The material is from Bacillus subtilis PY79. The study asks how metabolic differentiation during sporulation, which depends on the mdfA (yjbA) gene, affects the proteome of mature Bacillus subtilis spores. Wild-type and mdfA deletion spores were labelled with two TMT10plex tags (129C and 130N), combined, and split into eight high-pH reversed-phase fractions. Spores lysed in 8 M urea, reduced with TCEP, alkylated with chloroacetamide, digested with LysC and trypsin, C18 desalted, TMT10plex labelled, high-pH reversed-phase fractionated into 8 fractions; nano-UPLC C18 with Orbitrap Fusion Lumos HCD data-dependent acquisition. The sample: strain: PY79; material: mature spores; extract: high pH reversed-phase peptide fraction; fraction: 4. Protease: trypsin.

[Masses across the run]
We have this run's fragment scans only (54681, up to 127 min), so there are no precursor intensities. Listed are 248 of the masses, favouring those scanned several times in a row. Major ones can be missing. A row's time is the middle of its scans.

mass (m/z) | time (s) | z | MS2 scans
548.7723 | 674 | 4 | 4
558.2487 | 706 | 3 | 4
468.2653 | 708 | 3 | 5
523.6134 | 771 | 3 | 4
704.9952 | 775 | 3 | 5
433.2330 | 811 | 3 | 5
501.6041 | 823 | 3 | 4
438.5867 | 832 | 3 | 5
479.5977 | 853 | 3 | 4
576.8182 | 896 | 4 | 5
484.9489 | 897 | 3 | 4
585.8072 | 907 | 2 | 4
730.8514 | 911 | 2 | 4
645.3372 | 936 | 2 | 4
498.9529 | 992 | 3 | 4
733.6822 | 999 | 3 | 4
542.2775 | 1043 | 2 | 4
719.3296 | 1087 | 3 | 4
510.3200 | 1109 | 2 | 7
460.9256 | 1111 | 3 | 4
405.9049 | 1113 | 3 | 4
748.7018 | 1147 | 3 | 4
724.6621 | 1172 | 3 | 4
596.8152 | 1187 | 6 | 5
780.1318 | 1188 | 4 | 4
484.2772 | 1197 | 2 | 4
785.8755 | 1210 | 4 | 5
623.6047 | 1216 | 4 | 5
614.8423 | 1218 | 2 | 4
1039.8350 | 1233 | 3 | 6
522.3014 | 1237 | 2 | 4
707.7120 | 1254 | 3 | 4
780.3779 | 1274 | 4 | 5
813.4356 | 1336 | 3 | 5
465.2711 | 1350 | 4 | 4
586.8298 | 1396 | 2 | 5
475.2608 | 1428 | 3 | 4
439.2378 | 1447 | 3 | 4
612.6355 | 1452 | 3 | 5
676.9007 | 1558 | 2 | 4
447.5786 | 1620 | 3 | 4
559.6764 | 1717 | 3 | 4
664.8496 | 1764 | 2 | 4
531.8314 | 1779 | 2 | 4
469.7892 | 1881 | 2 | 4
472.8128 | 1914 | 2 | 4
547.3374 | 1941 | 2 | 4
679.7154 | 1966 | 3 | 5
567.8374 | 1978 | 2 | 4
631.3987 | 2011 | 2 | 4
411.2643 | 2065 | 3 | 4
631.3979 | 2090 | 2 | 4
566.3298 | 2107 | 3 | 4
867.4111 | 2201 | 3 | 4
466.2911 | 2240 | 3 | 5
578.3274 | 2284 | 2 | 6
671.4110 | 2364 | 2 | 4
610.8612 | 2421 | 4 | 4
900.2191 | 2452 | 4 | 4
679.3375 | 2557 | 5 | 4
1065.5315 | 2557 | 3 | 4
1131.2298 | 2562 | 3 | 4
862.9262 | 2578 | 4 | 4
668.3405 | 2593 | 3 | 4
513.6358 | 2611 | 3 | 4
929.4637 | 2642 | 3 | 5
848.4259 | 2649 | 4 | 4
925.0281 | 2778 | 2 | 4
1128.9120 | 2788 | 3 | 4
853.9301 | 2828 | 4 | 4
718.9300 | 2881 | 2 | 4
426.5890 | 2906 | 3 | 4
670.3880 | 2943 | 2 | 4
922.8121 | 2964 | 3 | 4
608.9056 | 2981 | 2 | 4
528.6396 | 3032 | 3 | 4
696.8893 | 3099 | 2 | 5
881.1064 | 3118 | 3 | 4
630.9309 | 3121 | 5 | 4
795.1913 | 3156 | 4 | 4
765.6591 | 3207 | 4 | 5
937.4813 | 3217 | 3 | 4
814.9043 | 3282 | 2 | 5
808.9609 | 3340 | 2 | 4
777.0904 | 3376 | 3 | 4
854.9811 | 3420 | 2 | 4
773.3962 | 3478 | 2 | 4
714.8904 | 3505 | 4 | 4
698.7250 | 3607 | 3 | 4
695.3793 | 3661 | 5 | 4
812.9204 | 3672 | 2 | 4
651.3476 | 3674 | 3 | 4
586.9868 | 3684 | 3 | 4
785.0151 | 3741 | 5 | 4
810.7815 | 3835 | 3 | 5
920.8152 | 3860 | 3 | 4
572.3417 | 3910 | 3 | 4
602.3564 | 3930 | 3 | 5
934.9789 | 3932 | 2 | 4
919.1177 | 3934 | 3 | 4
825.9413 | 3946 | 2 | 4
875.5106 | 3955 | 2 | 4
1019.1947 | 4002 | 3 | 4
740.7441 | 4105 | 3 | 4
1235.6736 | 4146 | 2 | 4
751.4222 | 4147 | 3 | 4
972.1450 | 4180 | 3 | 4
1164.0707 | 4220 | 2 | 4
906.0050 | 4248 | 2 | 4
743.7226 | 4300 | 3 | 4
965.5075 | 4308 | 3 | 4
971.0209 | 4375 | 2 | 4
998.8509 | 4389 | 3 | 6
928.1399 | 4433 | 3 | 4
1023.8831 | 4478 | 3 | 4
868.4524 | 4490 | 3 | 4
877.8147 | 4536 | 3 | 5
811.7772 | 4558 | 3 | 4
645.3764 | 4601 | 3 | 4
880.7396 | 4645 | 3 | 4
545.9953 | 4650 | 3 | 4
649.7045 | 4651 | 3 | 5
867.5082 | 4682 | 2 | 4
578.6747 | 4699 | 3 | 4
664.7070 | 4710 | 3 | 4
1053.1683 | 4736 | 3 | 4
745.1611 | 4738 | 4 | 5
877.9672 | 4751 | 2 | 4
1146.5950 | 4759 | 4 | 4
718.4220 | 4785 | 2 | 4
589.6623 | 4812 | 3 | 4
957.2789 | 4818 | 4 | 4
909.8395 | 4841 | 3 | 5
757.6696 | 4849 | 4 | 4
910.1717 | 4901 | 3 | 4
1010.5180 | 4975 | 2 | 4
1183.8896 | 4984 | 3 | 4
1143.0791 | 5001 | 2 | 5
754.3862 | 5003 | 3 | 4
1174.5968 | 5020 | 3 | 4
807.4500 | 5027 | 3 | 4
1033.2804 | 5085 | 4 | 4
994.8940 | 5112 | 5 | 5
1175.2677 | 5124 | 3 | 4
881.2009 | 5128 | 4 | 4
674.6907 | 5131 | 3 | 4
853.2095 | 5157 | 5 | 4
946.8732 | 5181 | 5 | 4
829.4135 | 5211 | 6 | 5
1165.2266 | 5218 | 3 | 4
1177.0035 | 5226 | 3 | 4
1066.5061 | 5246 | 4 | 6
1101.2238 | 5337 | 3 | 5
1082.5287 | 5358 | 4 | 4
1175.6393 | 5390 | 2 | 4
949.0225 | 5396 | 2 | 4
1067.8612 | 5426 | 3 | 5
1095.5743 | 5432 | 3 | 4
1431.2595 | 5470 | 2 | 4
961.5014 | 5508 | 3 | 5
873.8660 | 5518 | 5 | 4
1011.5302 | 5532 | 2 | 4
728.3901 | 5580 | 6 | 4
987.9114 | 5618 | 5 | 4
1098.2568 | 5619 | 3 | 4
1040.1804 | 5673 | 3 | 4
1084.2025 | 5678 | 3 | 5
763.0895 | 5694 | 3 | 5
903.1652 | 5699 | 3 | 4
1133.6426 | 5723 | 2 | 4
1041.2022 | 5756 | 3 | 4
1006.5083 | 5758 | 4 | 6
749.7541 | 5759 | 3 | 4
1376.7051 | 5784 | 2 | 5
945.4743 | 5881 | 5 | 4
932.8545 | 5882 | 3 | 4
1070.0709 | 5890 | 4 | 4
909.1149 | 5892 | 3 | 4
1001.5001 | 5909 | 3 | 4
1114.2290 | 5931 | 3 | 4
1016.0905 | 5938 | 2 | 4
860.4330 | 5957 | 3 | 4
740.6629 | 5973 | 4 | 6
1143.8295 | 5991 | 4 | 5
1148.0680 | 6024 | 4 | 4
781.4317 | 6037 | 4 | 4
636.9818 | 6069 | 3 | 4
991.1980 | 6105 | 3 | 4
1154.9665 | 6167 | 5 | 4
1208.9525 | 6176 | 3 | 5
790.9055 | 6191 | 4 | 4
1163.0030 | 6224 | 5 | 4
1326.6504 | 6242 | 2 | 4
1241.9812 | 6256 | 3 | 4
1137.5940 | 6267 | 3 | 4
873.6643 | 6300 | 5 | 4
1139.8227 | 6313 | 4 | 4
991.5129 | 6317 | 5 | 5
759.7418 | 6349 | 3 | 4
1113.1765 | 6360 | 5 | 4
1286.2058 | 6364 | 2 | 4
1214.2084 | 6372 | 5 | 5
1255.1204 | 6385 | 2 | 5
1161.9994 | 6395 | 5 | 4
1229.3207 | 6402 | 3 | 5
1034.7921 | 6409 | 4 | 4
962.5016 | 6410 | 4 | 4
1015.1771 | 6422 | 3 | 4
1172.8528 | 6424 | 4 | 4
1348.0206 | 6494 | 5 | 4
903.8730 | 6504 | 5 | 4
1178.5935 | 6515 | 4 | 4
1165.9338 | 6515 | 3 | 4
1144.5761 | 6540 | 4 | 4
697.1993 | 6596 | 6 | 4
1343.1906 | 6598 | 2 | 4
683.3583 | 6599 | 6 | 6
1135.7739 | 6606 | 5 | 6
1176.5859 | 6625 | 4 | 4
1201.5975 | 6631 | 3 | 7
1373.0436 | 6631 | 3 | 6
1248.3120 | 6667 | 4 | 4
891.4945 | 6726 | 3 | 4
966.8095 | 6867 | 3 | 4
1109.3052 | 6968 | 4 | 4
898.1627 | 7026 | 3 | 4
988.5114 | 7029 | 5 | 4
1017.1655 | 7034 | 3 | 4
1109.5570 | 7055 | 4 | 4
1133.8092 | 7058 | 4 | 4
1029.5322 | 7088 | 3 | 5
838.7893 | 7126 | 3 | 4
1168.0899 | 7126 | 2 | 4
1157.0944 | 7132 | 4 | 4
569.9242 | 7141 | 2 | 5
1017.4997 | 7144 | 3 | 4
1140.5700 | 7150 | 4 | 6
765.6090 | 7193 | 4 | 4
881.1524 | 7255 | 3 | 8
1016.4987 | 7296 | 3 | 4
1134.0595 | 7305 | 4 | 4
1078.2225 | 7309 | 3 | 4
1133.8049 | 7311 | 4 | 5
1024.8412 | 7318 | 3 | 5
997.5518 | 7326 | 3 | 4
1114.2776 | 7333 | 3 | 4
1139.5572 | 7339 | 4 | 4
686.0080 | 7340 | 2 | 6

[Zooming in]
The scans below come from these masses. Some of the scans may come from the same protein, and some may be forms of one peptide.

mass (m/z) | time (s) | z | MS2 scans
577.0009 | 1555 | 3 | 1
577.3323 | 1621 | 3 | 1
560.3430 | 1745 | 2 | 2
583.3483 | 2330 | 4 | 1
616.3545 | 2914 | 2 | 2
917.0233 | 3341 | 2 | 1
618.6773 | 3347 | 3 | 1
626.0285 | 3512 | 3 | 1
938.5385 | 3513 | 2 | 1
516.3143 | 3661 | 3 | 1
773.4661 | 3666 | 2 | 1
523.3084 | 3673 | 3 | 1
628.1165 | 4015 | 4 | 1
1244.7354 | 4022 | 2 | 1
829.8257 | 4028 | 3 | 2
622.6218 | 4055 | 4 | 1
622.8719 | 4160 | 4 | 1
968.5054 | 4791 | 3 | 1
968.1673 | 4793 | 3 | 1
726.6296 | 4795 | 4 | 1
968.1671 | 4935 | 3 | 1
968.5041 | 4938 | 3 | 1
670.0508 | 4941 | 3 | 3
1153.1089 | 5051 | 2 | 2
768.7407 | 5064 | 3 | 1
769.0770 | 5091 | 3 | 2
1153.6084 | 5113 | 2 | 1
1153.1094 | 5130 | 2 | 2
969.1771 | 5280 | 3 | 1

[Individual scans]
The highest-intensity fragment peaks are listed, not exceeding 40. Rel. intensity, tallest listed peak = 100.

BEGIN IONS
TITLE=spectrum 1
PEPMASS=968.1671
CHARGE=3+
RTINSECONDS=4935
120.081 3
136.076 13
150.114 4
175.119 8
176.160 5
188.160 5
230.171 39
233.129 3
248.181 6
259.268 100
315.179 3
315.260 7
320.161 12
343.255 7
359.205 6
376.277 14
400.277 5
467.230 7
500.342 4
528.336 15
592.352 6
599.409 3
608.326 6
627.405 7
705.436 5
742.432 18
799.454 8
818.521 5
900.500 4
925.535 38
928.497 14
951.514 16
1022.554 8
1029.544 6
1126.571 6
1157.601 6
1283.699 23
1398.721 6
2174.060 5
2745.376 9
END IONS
Annotation: y1 at 175.12, y3 at 359.21, y8 at 1283.70, y9 at 1398.72, b1 at 343.26, b2 at 400.28, b3 at 528.34, b4 at 627.41, b5 at 742.43, b6 at 799.45, b7 at 928.50, b8 at 1029.54, b9 at 1157.60, a1 at 315.26, a3 at 500.34, a4 at 599.41, a7 at 900.50, Imm-F at 120.08, Imm-Y at 136.08, whole tag at 230.17
Peptide call: (+229.16)-LGQVN(+0.98)GETQYALDYFK(+229.16)QESPR
Assignment confidence: 99%

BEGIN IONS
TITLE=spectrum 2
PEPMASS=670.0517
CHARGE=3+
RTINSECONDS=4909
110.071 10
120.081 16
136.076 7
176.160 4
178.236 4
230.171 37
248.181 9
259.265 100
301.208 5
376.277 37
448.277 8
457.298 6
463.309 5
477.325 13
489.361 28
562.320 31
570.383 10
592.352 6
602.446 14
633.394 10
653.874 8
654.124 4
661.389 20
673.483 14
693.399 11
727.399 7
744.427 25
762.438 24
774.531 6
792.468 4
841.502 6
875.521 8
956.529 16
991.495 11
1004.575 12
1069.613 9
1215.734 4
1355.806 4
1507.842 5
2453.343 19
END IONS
Annotation: y1 at 376.28, y2 at 489.36, y3 at 602.45, y4 at 673.48, y5 at 774.53, b1 at 301.21, b2 at 448.28, b3 at 562.32, b4 at 661.39, b5 at 762.44, b6 at 875.52, b5-H2O at 744.43, a4 at 633.39, parent++ at 1004.58, Imm-F at 120.08, whole tag at 230.17
Peptide call: (+229.16)-AFNVTLEN(+0.98)N(+0.98)TALLK(+229.16)
Assignment confidence: 55%
Competing matches: (+229.16)-AFNVTLENN(+0.98)TALLK(+229.16) picked at isotope +1 25%; (+229.16)-AFNVTLEN(+0.98)NTALLK(+229.16) picked at isotope +1 15%

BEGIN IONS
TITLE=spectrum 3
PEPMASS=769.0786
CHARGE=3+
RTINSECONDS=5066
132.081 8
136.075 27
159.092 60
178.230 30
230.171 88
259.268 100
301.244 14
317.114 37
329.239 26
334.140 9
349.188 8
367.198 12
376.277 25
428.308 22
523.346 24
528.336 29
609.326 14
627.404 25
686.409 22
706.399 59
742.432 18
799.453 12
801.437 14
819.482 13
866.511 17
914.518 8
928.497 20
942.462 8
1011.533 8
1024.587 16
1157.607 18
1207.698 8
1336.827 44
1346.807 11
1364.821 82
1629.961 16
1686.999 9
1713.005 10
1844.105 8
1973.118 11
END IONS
Relative to scan 1, this peptide measures about 597.27 Da lighter. The peaks in common include scan 1's b3, b4, b5, b6, b7 and b9. Shifted by that mass: that scan's y9 to 801.44 (y4 here).
Annotation: y1 at 376.28, y2 at 523.35, y3 at 686.41, y4 at 801.44, y5 at 914.52, b3 at 528.34, b4 at 627.40, b5 at 742.43, b6 at 799.45, b7 at 928.50, b9 at 1157.61, b8-H2O at 1011.53, Imm-Y at 136.08, whole tag at 230.17
Peptide call: (+229.16)-LGQVN(+0.98)GETQYALDYFK(+229.16)
Assignment confidence: 99%

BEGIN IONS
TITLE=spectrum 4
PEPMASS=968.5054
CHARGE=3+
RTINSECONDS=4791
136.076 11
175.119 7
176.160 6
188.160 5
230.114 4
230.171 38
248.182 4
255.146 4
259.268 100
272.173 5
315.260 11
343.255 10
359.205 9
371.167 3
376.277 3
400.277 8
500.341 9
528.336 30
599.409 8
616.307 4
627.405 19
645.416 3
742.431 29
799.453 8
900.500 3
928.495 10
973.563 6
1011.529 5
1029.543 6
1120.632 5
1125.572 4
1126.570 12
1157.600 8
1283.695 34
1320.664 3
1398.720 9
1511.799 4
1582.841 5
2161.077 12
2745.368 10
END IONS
Annotation: y1 at 175.12, y2 at 272.17, y3 at 359.21, y5 at 616.31, y6 at 973.56, y7 at 1120.63, y8 at 1283.70, y9 at 1398.72, y10 at 1511.80, y11 at 1582.84, y16 at 2161.08, b1 at 343.26, b2 at 400.28, b3 at 528.34, b4 at 627.41, b5 at 742.43, b6 at 799.45, b7 at 928.50, b8 at 1029.54, b9 at 1157.60, b10 at 1320.66, y2-NH3 at 255.15, b8-H2O at 1011.53, a1 at 315.26, a3 at 500.34, a4 at 599.41, a7 at 900.50, int(TQ) at 230.11, Imm-Y at 136.08, whole tag at 230.17
Peptide call: (+229.16)-LGQVN(+0.98)GETQYALDYFK(+229.16)QESPR picked at isotope +1
Assignment confidence: 90%

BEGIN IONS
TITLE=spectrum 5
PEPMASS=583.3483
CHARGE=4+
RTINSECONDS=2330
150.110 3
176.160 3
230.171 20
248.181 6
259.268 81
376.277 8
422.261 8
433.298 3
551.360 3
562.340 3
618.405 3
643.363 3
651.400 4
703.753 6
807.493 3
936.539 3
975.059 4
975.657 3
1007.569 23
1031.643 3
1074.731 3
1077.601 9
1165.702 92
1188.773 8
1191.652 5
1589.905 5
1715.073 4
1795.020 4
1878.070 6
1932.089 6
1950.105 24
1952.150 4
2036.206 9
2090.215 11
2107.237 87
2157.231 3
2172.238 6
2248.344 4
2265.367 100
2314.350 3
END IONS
Annotation: y1 at 376.28, y3 at 618.41, y4 at 975.66, y5 at 1074.73, y6 at 1188.77, b5-CH4SO at 1077.60, whole tag at 230.17
Peptide call: (+229.16)-M(+15.99)YK(+229.16)EN(+0.98)NVK(+229.16)IEK(+229.16) picked at isotope +1
Assignment confidence: 45%
Competing matches: (+229.16)-M(+15.99)YK(+229.16)ENNVK(+229.16)IEK(+229.16) picked at isotope +2 35%; (+229.16)-M(+15.99)YK(+229.16)ENN(+0.98)VK(+229.16)IEK(+229.16) picked at isotope +1 5%; none of these 15%

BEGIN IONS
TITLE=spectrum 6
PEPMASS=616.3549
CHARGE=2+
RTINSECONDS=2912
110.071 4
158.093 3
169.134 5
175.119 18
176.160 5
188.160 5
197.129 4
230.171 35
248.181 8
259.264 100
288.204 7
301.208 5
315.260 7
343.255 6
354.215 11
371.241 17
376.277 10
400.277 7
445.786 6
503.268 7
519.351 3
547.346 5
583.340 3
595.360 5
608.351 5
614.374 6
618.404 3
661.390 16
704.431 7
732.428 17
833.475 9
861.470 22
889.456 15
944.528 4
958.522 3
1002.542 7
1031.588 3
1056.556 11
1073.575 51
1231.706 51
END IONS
Annotation: y1 at 175.12, y3 at 371.24, y8 at 889.46, b1 at 343.26, b2 at 400.28, b3 at 547.35, b4 at 661.39, b5 at 732.43, b6 at 861.47, b7 at 958.52, y1-NH3 at 158.09, y3-NH3 at 354.22, a1 at 315.26, a3 at 519.35, a5 at 704.43, a6 at 833.48, parent at 1231.71, whole tag at 230.17
Peptide call: (+229.16)-LGFNAEPVR
Assignment confidence: 99%

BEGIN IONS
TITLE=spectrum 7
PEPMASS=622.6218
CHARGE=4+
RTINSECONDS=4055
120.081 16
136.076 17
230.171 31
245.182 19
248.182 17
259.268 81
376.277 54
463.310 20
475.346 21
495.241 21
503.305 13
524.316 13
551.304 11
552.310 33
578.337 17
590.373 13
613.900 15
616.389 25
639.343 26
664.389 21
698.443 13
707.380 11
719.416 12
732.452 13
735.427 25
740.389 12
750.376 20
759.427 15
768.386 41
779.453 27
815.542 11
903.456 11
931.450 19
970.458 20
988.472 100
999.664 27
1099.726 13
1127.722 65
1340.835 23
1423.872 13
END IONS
Annotation: y1 at 376.28, y2 at 475.35, y3 at 590.37, y4 at 719.42, b3 at 815.54, b5 at 999.66, b6 at 1127.72, b7++ at 613.90, b8 at 1340.84, b9-H2O at 1423.87, a6 at 1099.73, whole tag at 230.17
Peptide call: (+229.16)-K(+229.16)VEIAQVNTVDIEDVK(+229.16)
Assignment confidence: 99%

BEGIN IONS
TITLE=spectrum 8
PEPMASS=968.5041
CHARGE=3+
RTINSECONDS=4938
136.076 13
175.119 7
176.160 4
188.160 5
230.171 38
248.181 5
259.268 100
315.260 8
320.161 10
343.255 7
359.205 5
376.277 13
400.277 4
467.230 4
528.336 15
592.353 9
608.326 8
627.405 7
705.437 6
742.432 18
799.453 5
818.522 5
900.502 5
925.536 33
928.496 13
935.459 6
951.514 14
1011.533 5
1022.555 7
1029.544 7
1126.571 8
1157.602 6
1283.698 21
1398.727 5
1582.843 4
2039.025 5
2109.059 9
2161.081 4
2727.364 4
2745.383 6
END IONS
Annotation: y1 at 175.12, y3 at 359.21, y8 at 1283.70, y9 at 1398.73, y11 at 1582.84, y16 at 2161.08, b1 at 343.26, b2 at 400.28, b3 at 528.34, b4 at 627.41, b5 at 742.43, b6 at 799.45, b7 at 928.50, b8 at 1029.54, b9 at 1157.60, b8-H2O at 1011.53, a1 at 315.26, a7 at 900.50, Imm-Y at 136.08, whole tag at 230.17
Peptide call: (+229.16)-LGQVN(+0.98)GETQYALDYFK(+229.16)QESPR picked at isotope +1
Assignment confidence: 90%

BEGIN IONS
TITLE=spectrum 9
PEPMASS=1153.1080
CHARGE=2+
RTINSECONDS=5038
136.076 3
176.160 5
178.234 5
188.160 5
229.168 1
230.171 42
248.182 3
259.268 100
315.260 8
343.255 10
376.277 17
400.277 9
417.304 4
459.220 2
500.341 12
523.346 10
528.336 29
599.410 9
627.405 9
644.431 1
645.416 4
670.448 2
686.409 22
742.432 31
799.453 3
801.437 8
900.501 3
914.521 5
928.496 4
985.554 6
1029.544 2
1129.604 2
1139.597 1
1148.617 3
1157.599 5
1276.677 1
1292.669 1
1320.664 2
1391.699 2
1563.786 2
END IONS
Same neutral mass as scan 3, in a different charge state and at about the same time. The peaks in common include scan 3's b6, b7, b9, y1, y2, y3, y4 and y5.
Annotation: y1 at 376.28, y2 at 523.35, y3 at 686.41, y4 at 801.44, y5 at 914.52, y6 at 985.55, y7 at 1148.62, y8 at 1276.68, y11 at 1563.79, b1 at 343.26, b2 at 400.28, b3 at 528.34, b4 at 627.41, b5 at 742.43, b6 at 799.45, b7 at 928.50, b8 at 1029.54, b9 at 1157.60, b10 at 1320.66, b11 at 1391.70, b9-H2O at 1139.60, a1 at 315.26, a3 at 500.34, a4 at 599.41, a7 at 900.50, a9 at 1129.60, a10 at 1292.67, Imm-Y at 136.08, whole tag at 230.17
Peptide call: (+229.16)-LGQVN(+0.98)GETQYALDYFK(+229.16)
Assignment confidence: 99%

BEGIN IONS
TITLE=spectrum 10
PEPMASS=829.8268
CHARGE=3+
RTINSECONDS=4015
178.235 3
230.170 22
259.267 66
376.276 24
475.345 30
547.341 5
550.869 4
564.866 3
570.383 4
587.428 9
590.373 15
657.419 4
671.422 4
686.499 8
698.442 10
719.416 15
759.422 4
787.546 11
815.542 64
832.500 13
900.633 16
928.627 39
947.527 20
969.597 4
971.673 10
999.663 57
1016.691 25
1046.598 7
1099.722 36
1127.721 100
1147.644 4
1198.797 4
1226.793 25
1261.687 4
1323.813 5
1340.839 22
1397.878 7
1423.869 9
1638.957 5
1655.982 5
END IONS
The same neutral mass as scan 7, in a different charge state. Recurring here: that scan's b3, b5, b6, b8, y1, y2, y3 and y4.
Annotation: y1 at 376.28, y2 at 475.35, y3 at 590.37, y4 at 719.42, y5 at 832.50, y6 at 947.53, y7 at 1046.60, y8 at 1147.64, y9 at 1261.69, b1 at 587.43, b2 at 686.50, b3 at 815.54, b4 at 928.63, b5 at 999.66, b6 at 1127.72, b7 at 1226.79, b8 at 1340.84, b11 at 1655.98, b8-NH3 at 1323.81, b9-H2O at 1423.87, b11-NH3 at 1638.96, a3 at 787.55, a4 at 900.63, a5 at 971.67, a6 at 1099.72, a7 at 1198.80, whole tag at 230.17
Peptide call: (+229.16)-K(+229.16)VEIAQVNTVDIEDVK(+229.16)
Assignment confidence: 99%

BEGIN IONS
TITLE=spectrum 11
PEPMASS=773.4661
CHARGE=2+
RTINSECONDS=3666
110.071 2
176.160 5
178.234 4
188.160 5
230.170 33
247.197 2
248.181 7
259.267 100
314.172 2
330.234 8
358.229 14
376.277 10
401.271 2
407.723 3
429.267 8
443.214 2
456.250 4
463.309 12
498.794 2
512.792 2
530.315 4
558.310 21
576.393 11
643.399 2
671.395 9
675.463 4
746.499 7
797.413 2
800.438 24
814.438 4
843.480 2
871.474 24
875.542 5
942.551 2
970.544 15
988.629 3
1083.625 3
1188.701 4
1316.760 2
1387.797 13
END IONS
Annotation: y1 at 376.28, y2 at 463.31, y3 at 576.39, y4 at 675.46, y5 at 746.50, y6 at 875.54, y7 at 988.63, y9 at 1188.70, b1 at 358.23, b2 at 429.27, b3 at 558.31, b4 at 671.40, b5 at 800.44, b6 at 871.47, b7 at 970.54, b8 at 1083.63, a1 at 330.23, a2 at 401.27, a3 at 530.32, a4 at 643.40, a6 at 843.48, a7 at 942.55, int(AEL) at 314.17, int(AELE) at 443.21, whole tag at 230.17
Peptide call: (+229.16)-QAELEAVISK(+229.16)
Assignment confidence: 99%

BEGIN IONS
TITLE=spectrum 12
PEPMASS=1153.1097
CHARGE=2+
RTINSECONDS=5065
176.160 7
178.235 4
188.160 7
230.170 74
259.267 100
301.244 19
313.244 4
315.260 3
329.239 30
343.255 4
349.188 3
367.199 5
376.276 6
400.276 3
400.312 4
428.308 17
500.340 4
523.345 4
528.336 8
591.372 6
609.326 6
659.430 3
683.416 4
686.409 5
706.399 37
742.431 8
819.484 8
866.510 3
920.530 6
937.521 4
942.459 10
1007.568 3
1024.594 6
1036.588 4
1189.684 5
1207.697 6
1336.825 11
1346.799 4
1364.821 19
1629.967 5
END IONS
Same precursor as scan 9 and at about the same time. Recurring here: that scan's b1, b2, b3, b5, y1, y2 and y3.
Annotation: y1 at 376.28, y2 at 523.35, y3 at 686.41, b1 at 343.26, b2 at 400.28, b3 at 528.34, b5 at 742.43, a1 at 315.26, a3 at 500.34, whole tag at 230.17
Peptide call: (+229.16)-LGQVN(+0.98)GETQYALDYFK(+229.16)
Assignment confidence: 60%
Competing matches: none of these 40%

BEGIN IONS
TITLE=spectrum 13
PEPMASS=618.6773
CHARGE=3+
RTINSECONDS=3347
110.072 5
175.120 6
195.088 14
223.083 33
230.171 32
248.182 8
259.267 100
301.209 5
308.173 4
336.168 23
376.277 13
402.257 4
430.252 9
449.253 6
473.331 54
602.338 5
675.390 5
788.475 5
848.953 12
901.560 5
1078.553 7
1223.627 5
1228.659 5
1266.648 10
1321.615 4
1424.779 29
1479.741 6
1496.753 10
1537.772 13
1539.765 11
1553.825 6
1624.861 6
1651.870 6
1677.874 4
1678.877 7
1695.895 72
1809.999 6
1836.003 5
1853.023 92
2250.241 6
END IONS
Annotation: none made
Peptide call: none found

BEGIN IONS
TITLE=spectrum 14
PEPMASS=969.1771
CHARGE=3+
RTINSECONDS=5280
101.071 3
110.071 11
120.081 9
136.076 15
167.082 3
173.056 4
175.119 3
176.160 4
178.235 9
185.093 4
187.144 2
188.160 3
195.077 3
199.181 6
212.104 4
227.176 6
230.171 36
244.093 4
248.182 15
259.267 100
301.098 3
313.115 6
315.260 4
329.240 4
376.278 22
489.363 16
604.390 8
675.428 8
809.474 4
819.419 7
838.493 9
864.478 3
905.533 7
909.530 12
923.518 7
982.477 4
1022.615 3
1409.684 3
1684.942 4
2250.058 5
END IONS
Annotation: y1 at 376.28, y2 at 489.36, y3 at 604.39, y4 at 675.43, y5 at 838.49, y6 at 909.53, y7 at 1022.62, b2 at 227.18, b7 at 809.47, b8 at 923.52, a2 at 199.18, Imm-Q at 101.07, Imm-H at 110.07, Imm-F at 120.08, Imm-Y at 136.08, whole tag at 230.17
Peptide call: ILIFGHQNPDTDTIC(+57.02)SAIAYADLK(+229.16)
Assignment confidence: 90%

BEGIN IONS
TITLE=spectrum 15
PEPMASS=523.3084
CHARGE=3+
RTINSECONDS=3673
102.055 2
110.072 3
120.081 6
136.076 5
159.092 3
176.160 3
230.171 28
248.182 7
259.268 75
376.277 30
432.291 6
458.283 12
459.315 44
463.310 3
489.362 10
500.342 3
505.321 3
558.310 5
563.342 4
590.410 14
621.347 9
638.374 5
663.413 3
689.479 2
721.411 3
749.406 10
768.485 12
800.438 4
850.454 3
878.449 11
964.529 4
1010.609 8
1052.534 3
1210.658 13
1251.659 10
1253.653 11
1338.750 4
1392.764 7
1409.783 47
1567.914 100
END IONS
Annotation: none made
Peptide call: unidentified

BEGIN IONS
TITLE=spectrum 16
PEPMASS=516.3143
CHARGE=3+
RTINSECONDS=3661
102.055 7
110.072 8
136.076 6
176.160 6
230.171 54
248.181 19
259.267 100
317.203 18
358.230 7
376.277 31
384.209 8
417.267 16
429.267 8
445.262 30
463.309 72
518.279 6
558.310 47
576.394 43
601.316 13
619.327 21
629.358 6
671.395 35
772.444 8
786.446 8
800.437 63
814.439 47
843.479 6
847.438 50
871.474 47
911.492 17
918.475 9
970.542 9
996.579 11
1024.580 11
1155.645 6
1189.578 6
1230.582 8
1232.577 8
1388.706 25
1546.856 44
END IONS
Annotation: y1 at 376.28, y2 at 463.31, y3 at 576.39, b1 at 358.23, b2 at 429.27, b3 at 558.31, b4 at 671.40, b5 at 800.44, b6 at 871.47, b7 at 970.54, a5 at 772.44, a6 at 843.48, Imm-E at 102.06, whole tag at 230.17
Peptide call: (+229.16)-QAELEAVISK(+229.16) picked at isotope +1
Assignment confidence: 99%

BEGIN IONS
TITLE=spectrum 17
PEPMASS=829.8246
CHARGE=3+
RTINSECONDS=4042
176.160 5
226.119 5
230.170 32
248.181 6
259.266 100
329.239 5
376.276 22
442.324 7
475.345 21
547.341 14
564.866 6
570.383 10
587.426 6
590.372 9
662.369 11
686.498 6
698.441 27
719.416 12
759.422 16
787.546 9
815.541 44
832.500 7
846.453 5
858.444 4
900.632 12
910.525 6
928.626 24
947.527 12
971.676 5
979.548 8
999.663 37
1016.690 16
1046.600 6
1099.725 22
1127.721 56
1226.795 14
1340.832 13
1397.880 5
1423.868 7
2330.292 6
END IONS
Same neutral mass as scan 7, at another charge and at about the same time. Recurring here: that scan's b3, b5, b6, b8, y1, y2, y3 and y4.
Annotation: y1 at 376.28, y2 at 475.35, y3 at 590.37, y4 at 719.42, y5 at 832.50, y6 at 947.53, y7 at 1046.60, b1 at 587.43, b2 at 686.50, b3 at 815.54, b4 at 928.63, b5 at 999.66, b6 at 1127.72, b7 at 1226.80, b8 at 1340.83, b9-H2O at 1423.87, a3 at 787.55, a4 at 900.63, a6 at 1099.73, whole tag at 230.17
Peptide call: (+229.16)-K(+229.16)VEIAQVNTVDIEDVK(+229.16)
Assignment confidence: 99%

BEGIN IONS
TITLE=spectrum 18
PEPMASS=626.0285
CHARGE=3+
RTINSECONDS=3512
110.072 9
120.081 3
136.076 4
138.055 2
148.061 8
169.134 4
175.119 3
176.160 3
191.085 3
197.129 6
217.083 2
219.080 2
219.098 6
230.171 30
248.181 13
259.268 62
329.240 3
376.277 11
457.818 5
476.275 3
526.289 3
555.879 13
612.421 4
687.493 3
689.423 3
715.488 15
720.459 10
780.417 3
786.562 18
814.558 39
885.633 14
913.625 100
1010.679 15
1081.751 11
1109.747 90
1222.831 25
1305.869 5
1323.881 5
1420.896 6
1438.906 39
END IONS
Annotation: y1 at 148.06, y2 at 219.10, b2 at 715.49, b3 at 814.56, b4 at 913.63, b5 at 1010.68, b6 at 1109.75, b7 at 1222.83, b8 at 1323.88, b9 at 1438.91, b8-H2O at 1305.87, b9-H2O at 1420.90, a2 at 687.49, a3 at 786.56, a4 at 885.63, a6 at 1081.75, int(VP-CO) at 169.13, int(AM(+15.99)-CO) at 191.09, int(VP) at 197.13, int(TD) at 217.08, int(AM(+15.99)) at 219.08, int(PVLTD) at 526.29, whole tag at 230.17
Peptide call: (+229.16)-K(+229.16)QVVPVLTDAM(+15.99)AE picked at isotope +1
Assignment confidence: 99%

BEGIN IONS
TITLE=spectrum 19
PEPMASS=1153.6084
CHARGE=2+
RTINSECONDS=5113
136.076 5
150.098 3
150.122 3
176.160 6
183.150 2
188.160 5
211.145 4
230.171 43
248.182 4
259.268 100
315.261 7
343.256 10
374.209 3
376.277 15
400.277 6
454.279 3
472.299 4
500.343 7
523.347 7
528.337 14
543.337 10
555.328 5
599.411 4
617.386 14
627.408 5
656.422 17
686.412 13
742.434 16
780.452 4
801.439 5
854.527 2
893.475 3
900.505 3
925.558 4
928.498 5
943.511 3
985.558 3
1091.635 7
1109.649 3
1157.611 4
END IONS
Annotation: y1 at 376.28, y2 at 523.35, y3 at 686.41, y4 at 801.44, y6 at 985.56, b1 at 343.26, b2 at 400.28, b3 at 528.34, b4 at 627.41, b5 at 742.43, b7 at 928.50, b9 at 1157.61, a1 at 315.26, a3 at 500.34, a4 at 599.41, a7 at 900.51, Imm-Y at 136.08, whole tag at 230.17
Peptide call: (+229.16)-LGQVN(+0.98)GETQYALDYFK(+229.16) picked at isotope +1
Assignment confidence: 90%

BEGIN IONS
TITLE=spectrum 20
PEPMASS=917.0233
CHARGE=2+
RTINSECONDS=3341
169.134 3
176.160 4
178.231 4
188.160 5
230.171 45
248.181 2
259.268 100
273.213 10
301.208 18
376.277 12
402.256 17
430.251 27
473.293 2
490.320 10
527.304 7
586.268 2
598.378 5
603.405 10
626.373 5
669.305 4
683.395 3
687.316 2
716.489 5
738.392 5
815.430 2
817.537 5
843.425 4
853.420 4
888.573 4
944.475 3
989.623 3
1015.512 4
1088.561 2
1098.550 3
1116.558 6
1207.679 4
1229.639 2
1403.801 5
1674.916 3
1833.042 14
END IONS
Annotation: y1 at 376.28, y2 at 490.32, y3 at 603.41, y4 at 716.49, y5 at 817.54, y6 at 888.57, y7 at 989.62, b1 at 301.21, b2 at 430.25, b3 at 527.30, b4 at 626.37, b5 at 683.40, b6 at 843.43, b7 at 944.48, b8 at 1015.51, b9 at 1116.56, b10 at 1229.64, y2-NH3 at 473.29, b9-H2O at 1098.55, a1 at 273.21, a2 at 402.26, a4 at 598.38, a6 at 815.43, a9 at 1088.56, int(PVGC(+57.02)TA) at 586.27, whole tag at 230.17
Peptide call: (+229.16)-AEPVGC(+57.02)TATILNK(+229.16) picked at isotope +1
Assignment confidence: 99%

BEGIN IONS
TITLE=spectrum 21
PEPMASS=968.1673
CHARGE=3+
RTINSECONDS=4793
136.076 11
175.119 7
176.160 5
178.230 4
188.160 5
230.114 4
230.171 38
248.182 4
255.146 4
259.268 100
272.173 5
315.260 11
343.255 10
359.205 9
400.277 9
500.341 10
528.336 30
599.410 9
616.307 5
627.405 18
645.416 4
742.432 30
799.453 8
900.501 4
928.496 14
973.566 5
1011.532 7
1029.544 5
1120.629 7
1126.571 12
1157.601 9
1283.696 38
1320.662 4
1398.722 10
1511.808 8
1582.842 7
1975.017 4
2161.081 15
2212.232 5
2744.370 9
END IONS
The same precursor as scan 1, but 2 min earlier. Shared peaks include that scan's b6, b7, b8, b9, y1, y3, y8 and y9.
Annotation: y1 at 175.12, y2 at 272.17, y3 at 359.21, y5 at 616.31, y6 at 973.57, y7 at 1120.63, y8 at 1283.70, y9 at 1398.72, y10 at 1511.81, y11 at 1582.84, y14 at 1975.02, y16 at 2161.08, b1 at 343.26, b2 at 400.28, b3 at 528.34, b4 at 627.41, b5 at 742.43, b6 at 799.45, b7 at 928.50, b8 at 1029.54, b9 at 1157.60, b10 at 1320.66, y2-NH3 at 255.15, b8-H2O at 1011.53, a1 at 315.26, a3 at 500.34, a4 at 599.41, a7 at 900.50, int(TQ) at 230.11, Imm-Y at 136.08, whole tag at 230.17
Peptide call: (+229.16)-LGQVN(+0.98)GETQYALDYFK(+229.16)QESPR
Assignment confidence: 99%

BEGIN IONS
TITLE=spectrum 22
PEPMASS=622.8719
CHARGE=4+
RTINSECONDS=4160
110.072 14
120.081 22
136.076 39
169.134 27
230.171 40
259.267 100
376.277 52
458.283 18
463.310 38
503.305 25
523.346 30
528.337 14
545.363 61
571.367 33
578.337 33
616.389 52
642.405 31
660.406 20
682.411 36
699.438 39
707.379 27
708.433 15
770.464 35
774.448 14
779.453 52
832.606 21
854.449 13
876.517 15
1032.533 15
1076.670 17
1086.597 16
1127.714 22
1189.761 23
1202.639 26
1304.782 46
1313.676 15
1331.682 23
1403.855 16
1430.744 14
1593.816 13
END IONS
Annotation: y1 at 376.28, y3 at 832.61, y5 at 1076.67, y6 at 1189.76, y7 at 1304.78, y8 at 1403.86, b2 at 458.28, b3 at 571.37, b4 at 642.41, b5 at 770.46, whole tag at 230.17
Peptide call: (+229.16)-VEIAQVNTVDIEDVK(+229.16)K(+229.16) picked at isotope +1
Assignment confidence: 95%

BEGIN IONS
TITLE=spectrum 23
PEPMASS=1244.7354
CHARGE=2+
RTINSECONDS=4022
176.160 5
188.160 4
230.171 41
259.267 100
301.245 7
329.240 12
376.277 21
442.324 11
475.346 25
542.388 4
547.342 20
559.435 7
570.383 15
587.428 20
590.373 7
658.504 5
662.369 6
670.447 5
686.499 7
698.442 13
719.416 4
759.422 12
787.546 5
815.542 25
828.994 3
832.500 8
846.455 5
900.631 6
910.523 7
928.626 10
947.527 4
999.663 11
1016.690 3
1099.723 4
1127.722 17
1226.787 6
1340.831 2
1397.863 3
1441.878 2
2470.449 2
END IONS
Annotation: y1 at 376.28, y2 at 475.35, y3 at 590.37, y4 at 719.42, y5 at 832.50, y6 at 947.53, b1 at 587.43, b2 at 686.50, b3 at 815.54, b4 at 928.63, b5 at 999.66, b6 at 1127.72, b7 at 1226.79, b8 at 1340.83, b9 at 1441.88, a1 at 559.44, a2 at 658.50, a3 at 787.55, a4 at 900.63, a6 at 1099.72, whole tag at 230.17
Peptide call: (+229.16)-K(+229.16)VEIAQVNTVDIEDVK(+229.16) picked at isotope +1
Assignment confidence: 99%

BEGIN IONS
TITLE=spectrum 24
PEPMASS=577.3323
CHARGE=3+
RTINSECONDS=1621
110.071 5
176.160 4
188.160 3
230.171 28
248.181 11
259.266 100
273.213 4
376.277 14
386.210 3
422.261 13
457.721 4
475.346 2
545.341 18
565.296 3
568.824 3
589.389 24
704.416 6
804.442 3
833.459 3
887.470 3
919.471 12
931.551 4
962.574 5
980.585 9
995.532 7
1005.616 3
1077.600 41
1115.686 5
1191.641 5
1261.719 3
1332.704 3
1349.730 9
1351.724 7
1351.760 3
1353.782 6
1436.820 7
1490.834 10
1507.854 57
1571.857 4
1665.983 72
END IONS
Annotation: y1 at 376.28, y2 at 475.35, y3 at 589.39, y4 at 704.42, y5 at 833.46, y7 at 1353.78, b4-CH4SO at 962.57, b5-CH4SO at 1077.60, b6-CH4SO at 1191.64, whole tag at 230.17
Peptide call: (+229.16)-M(+15.99)YK(+229.16)EN(+0.98)NVK(+229.16)
Assignment confidence: 90%

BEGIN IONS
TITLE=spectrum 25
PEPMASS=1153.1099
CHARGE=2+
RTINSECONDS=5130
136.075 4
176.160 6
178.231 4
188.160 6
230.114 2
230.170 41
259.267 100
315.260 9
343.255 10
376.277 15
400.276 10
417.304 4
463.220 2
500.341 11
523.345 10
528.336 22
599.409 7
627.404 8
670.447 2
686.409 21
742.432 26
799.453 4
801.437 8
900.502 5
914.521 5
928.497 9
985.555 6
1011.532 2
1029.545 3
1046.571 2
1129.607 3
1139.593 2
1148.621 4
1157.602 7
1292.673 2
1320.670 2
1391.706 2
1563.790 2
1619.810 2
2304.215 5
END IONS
The same precursor as scan 9, but 2 min later. The peaks in common include that scan's y1, y2, y3, y4, y5, y6, y7 and y11.
Annotation: y1 at 376.28, y2 at 523.35, y3 at 686.41, y4 at 801.44, y5 at 914.52, y6 at 985.56, y7 at 1148.62, y11 at 1563.79, b1 at 343.26, b2 at 400.28, b3 at 528.34, b4 at 627.40, b5 at 742.43, b6 at 799.45, b7 at 928.50, b8 at 1029.55, b9 at 1157.60, b10 at 1320.67, b11 at 1391.71, b13 at 1619.81, b8-H2O at 1011.53, b9-H2O at 1139.59, a1 at 315.26, a3 at 500.34, a4 at 599.41, a7 at 900.50, a9 at 1129.61, a10 at 1292.67, int(TQ) at 230.11, int(YALD) at 463.22, Imm-Y at 136.08, whole tag at 230.17
Peptide call: (+229.16)-LGQVN(+0.98)GETQYALDYFK(+229.16)
Assignment confidence: 99%

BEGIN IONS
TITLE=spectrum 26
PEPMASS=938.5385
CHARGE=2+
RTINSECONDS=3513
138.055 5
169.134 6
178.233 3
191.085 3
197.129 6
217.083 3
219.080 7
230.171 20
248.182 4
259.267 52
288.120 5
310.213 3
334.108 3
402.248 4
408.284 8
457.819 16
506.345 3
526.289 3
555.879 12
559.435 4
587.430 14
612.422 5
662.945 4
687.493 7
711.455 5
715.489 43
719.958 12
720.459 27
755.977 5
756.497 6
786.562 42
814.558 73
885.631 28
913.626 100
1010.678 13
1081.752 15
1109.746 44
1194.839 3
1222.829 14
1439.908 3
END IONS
Annotation: b1 at 587.43, b2 at 715.49, b3 at 814.56, b4 at 913.63, b5 at 1010.68, b6 at 1109.75, b7 at 1222.83, b9++ at 719.96, a1 at 559.44, a2 at 687.49, a3 at 786.56, a4 at 885.63, a6 at 1081.75, a7 at 1194.84, int(VP-CO) at 169.13, int(AM(+15.99)-CO) at 191.09, int(VP) at 197.13, int(TD) at 217.08, int(AM(+15.99)) at 219.08, int(TDA) at 288.12, int(PVL) at 310.21, int(DAM(+15.99)) at 334.11, int(PVLTD) at 526.29, whole tag at 230.17, b9++ iso1 at 720.46
Peptide call: (+229.16)-K(+229.16)QVVPVLTDAM(+15.99)AE picked at isotope +1
Assignment confidence: 99%

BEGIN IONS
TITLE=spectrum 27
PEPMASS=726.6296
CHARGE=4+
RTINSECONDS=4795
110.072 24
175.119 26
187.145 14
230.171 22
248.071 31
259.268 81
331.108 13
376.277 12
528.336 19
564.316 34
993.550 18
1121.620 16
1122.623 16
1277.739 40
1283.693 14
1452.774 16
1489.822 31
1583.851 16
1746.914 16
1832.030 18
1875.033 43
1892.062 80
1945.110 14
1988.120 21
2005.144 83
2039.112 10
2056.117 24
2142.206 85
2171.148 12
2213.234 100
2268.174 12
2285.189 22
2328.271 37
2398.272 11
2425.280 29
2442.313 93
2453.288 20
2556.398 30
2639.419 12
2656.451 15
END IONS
Annotation: y1 at 175.12, y8 at 1283.69, b3 at 528.34, b17-NH3 at 2398.27, whole tag at 230.17
Peptide call: (+229.16)-LGQVN(+0.98)GETQYALDYFK(+229.16)QESPR picked at isotope +1
Assignment confidence: 45%
Competing matches: (+229.16)-LGQVNGETQYALDYFK(+229.16)Q(+0.98)ESPR picked at isotope +1 5%; (+229.16)-LGQVN(+0.98)GETQYALDYFK(+229.16)Q(+0.98)ESPR 5%; none of these 45%

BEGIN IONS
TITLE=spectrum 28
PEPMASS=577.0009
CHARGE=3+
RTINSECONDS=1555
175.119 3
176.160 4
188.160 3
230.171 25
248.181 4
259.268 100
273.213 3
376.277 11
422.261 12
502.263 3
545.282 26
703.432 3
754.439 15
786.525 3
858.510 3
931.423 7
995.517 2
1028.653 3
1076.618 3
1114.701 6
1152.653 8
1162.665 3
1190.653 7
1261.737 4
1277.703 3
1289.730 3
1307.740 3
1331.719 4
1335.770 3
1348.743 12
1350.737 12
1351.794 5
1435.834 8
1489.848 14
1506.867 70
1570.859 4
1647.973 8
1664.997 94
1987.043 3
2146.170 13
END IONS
Annotation: y1 at 376.28, y4 at 703.43, y7-NH3 at 1335.77, b5-CH4SO at 1076.62, b6-CH4SO at 1190.65, b7-CH4SO at 1289.73, whole tag at 230.17
Peptide call: (+229.16)-M(+15.99)YK(+229.16)ENNVK(+229.16)
Assignment confidence: 40%
Competing matches: none of these 60%

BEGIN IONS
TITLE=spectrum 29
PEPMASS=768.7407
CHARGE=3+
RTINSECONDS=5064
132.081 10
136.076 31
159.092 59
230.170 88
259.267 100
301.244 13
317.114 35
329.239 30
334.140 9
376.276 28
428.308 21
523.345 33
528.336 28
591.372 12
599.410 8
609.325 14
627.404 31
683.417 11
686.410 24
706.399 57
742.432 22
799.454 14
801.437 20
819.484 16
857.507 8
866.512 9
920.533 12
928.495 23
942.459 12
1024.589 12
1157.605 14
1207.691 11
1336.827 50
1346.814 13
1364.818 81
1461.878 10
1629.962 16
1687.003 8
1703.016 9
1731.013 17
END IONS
Relative to scan 9, the neutral mass is about 1.00 Da lighter. Recurring here: that scan's b3, b4, y1, y2, y3 and y4.
Annotation: y1 at 376.28, y2 at 523.35, y3 at 686.41, y4 at 801.44, b3 at 528.34, b4 at 627.40, a4 at 599.41, Imm-Y at 136.08, whole tag at 230.17
Peptide call: (+229.16)-LGQVNGETQYALDYFK(+229.16)
Assignment confidence: 90%

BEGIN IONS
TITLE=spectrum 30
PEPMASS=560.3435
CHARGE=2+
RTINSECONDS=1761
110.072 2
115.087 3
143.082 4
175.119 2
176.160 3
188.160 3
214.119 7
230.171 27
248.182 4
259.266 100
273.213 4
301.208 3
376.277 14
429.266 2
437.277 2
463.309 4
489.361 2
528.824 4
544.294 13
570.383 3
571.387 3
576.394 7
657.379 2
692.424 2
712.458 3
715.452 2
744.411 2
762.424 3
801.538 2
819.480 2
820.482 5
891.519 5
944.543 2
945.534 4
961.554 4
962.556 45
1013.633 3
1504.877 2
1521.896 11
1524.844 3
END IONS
Annotation: y1 at 376.28, y2 at 463.31, y3 at 576.39, y6 at 819.48, b1 at 301.21, b3 at 429.27, b4 at 544.29, b5 at 657.38, b6 at 744.41, a1 at 273.21, whole tag at 230.17
Peptide call: (+229.16)-AGADLSK(+229.16)
Assignment confidence: 99%

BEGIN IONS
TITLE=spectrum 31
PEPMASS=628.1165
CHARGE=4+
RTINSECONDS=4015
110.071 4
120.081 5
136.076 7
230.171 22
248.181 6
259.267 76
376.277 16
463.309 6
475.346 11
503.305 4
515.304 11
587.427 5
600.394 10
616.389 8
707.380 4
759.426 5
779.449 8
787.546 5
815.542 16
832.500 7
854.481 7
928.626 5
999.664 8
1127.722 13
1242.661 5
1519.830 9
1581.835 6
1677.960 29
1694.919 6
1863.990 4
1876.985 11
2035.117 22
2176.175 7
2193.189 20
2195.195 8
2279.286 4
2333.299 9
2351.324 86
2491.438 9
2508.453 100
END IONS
Compared with scan 10, this peptide measures about 21.98 Da heavier. Recurring here: that scan's b1, b3, b4, b5, b6, y1, y2 and y5. Moved by the same mass: scan 10's b11 to 1677.96.
Annotation: y1 at 376.28, y2 at 475.35, y5 at 832.50, y12 at 1581.84, y13 at 1694.92, b1 at 587.43, b3 at 815.54, b4 at 928.63, b5 at 999.66, b6 at 1127.72, b11 at 1677.96, b14 at 2035.12, a3 at 787.55, whole tag at 230.17
Peptide call: (+229.16)-K(+229.16)VEIAQVNTVDIEDVK(+229.16) and a sodium ion in place of a proton (+21.982 Da), position not fixed by the fragments
Assignment confidence: 90%

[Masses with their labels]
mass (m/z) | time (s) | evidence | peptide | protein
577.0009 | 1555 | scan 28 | (+229.16)-M(+15.99)YK(+229.16)ENNVK(+229.16) (only a guess) | ppaC, if the peptide is right
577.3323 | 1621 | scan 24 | (+229.16)-M(+15.99)YK(+229.16)EN(+0.98)NVK(+229.16) | ppaC
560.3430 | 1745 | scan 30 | (+229.16)-AGADLSK(+229.16) | ppaC
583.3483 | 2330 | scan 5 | (+229.16)-M(+15.99)YK(+229.16)EN(+0.98)NVK(+229.16)IEK(+229.16) picked at isotope +1 (uncertain) | ppaC
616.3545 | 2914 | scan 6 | (+229.16)-LGFNAEPVR | ppaC
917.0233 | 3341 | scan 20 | (+229.16)-AEPVGC(+57.02)TATILNK(+229.16) picked at isotope +1 | ppaC
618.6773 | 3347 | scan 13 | unknown | -
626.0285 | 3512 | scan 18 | (+229.16)-K(+229.16)QVVPVLTDAM(+15.99)AE picked at isotope +1 | ppaC
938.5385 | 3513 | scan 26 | (+229.16)-K(+229.16)QVVPVLTDAM(+15.99)AE picked at isotope +1 | ppaC
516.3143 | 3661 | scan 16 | (+229.16)-QAELEAVISK(+229.16) picked at isotope +1 | ppaC
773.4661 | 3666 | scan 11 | (+229.16)-QAELEAVISK(+229.16) | ppaC
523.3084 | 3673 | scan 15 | unknown | -
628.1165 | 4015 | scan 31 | (+229.16)-K(+229.16)VEIAQVNTVDIEDVK(+229.16), carrying a sodium ion in place of a proton (+21.982 Da) at an undetermined site | ppaC
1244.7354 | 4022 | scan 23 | (+229.16)-K(+229.16)VEIAQVNTVDIEDVK(+229.16) picked at isotope +1 | ppaC
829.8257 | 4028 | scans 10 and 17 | (+229.16)-K(+229.16)VEIAQVNTVDIEDVK(+229.16) | ppaC
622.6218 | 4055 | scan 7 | (+229.16)-K(+229.16)VEIAQVNTVDIEDVK(+229.16) | ppaC
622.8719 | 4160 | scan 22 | (+229.16)-VEIAQVNTVDIEDVK(+229.16)K(+229.16) picked at isotope +1 | ppaC
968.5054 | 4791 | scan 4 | (+229.16)-LGQVN(+0.98)GETQYALDYFK(+229.16)QESPR picked at isotope +1 | ppaC
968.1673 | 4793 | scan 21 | (+229.16)-LGQVN(+0.98)GETQYALDYFK(+229.16)QESPR | ppaC
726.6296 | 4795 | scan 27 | (+229.16)-LGQVN(+0.98)GETQYALDYFK(+229.16)QESPR picked at isotope +1 (only a guess) | ppaC, if the peptide is right
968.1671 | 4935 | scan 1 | (+229.16)-LGQVN(+0.98)GETQYALDYFK(+229.16)QESPR | ppaC
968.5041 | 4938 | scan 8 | (+229.16)-LGQVN(+0.98)GETQYALDYFK(+229.16)QESPR picked at isotope +1 | ppaC
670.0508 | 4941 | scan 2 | (+229.16)-AFNVTLEN(+0.98)N(+0.98)TALLK(+229.16) (uncertain) | ppaC
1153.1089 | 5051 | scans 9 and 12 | (+229.16)-LGQVN(+0.98)GETQYALDYFK(+229.16) | ppaC
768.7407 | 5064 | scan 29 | (+229.16)-LGQVNGETQYALDYFK(+229.16) | ppaC
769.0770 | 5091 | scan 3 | (+229.16)-LGQVN(+0.98)GETQYALDYFK(+229.16) | ppaC
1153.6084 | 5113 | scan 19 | (+229.16)-LGQVN(+0.98)GETQYALDYFK(+229.16) picked at isotope +1 | ppaC
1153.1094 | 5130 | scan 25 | (+229.16)-LGQVN(+0.98)GETQYALDYFK(+229.16) | ppaC
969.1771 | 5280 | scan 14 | ILIFGHQNPDTDTIC(+57.02)SAIAYADLK(+229.16) | ppaC

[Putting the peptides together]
- Scans 1, 2, 3, 4, 5, 6, 7, 8, 9, 10, 11, 14, 16, 17, 18, 19, 20, 21, 22, 23, 24, 25, 26, 29, 30 and 31: 13 peptides of Manganese-dependent inorganic pyrophosphatase (ppaC, P37487). These scans cover residues 4-27, 30-59, 113-136, 187-193, 213-229, 231-240, 277-290 and 297-309 of its 309 residues. Scans 12, 27 and 28 may belong here too.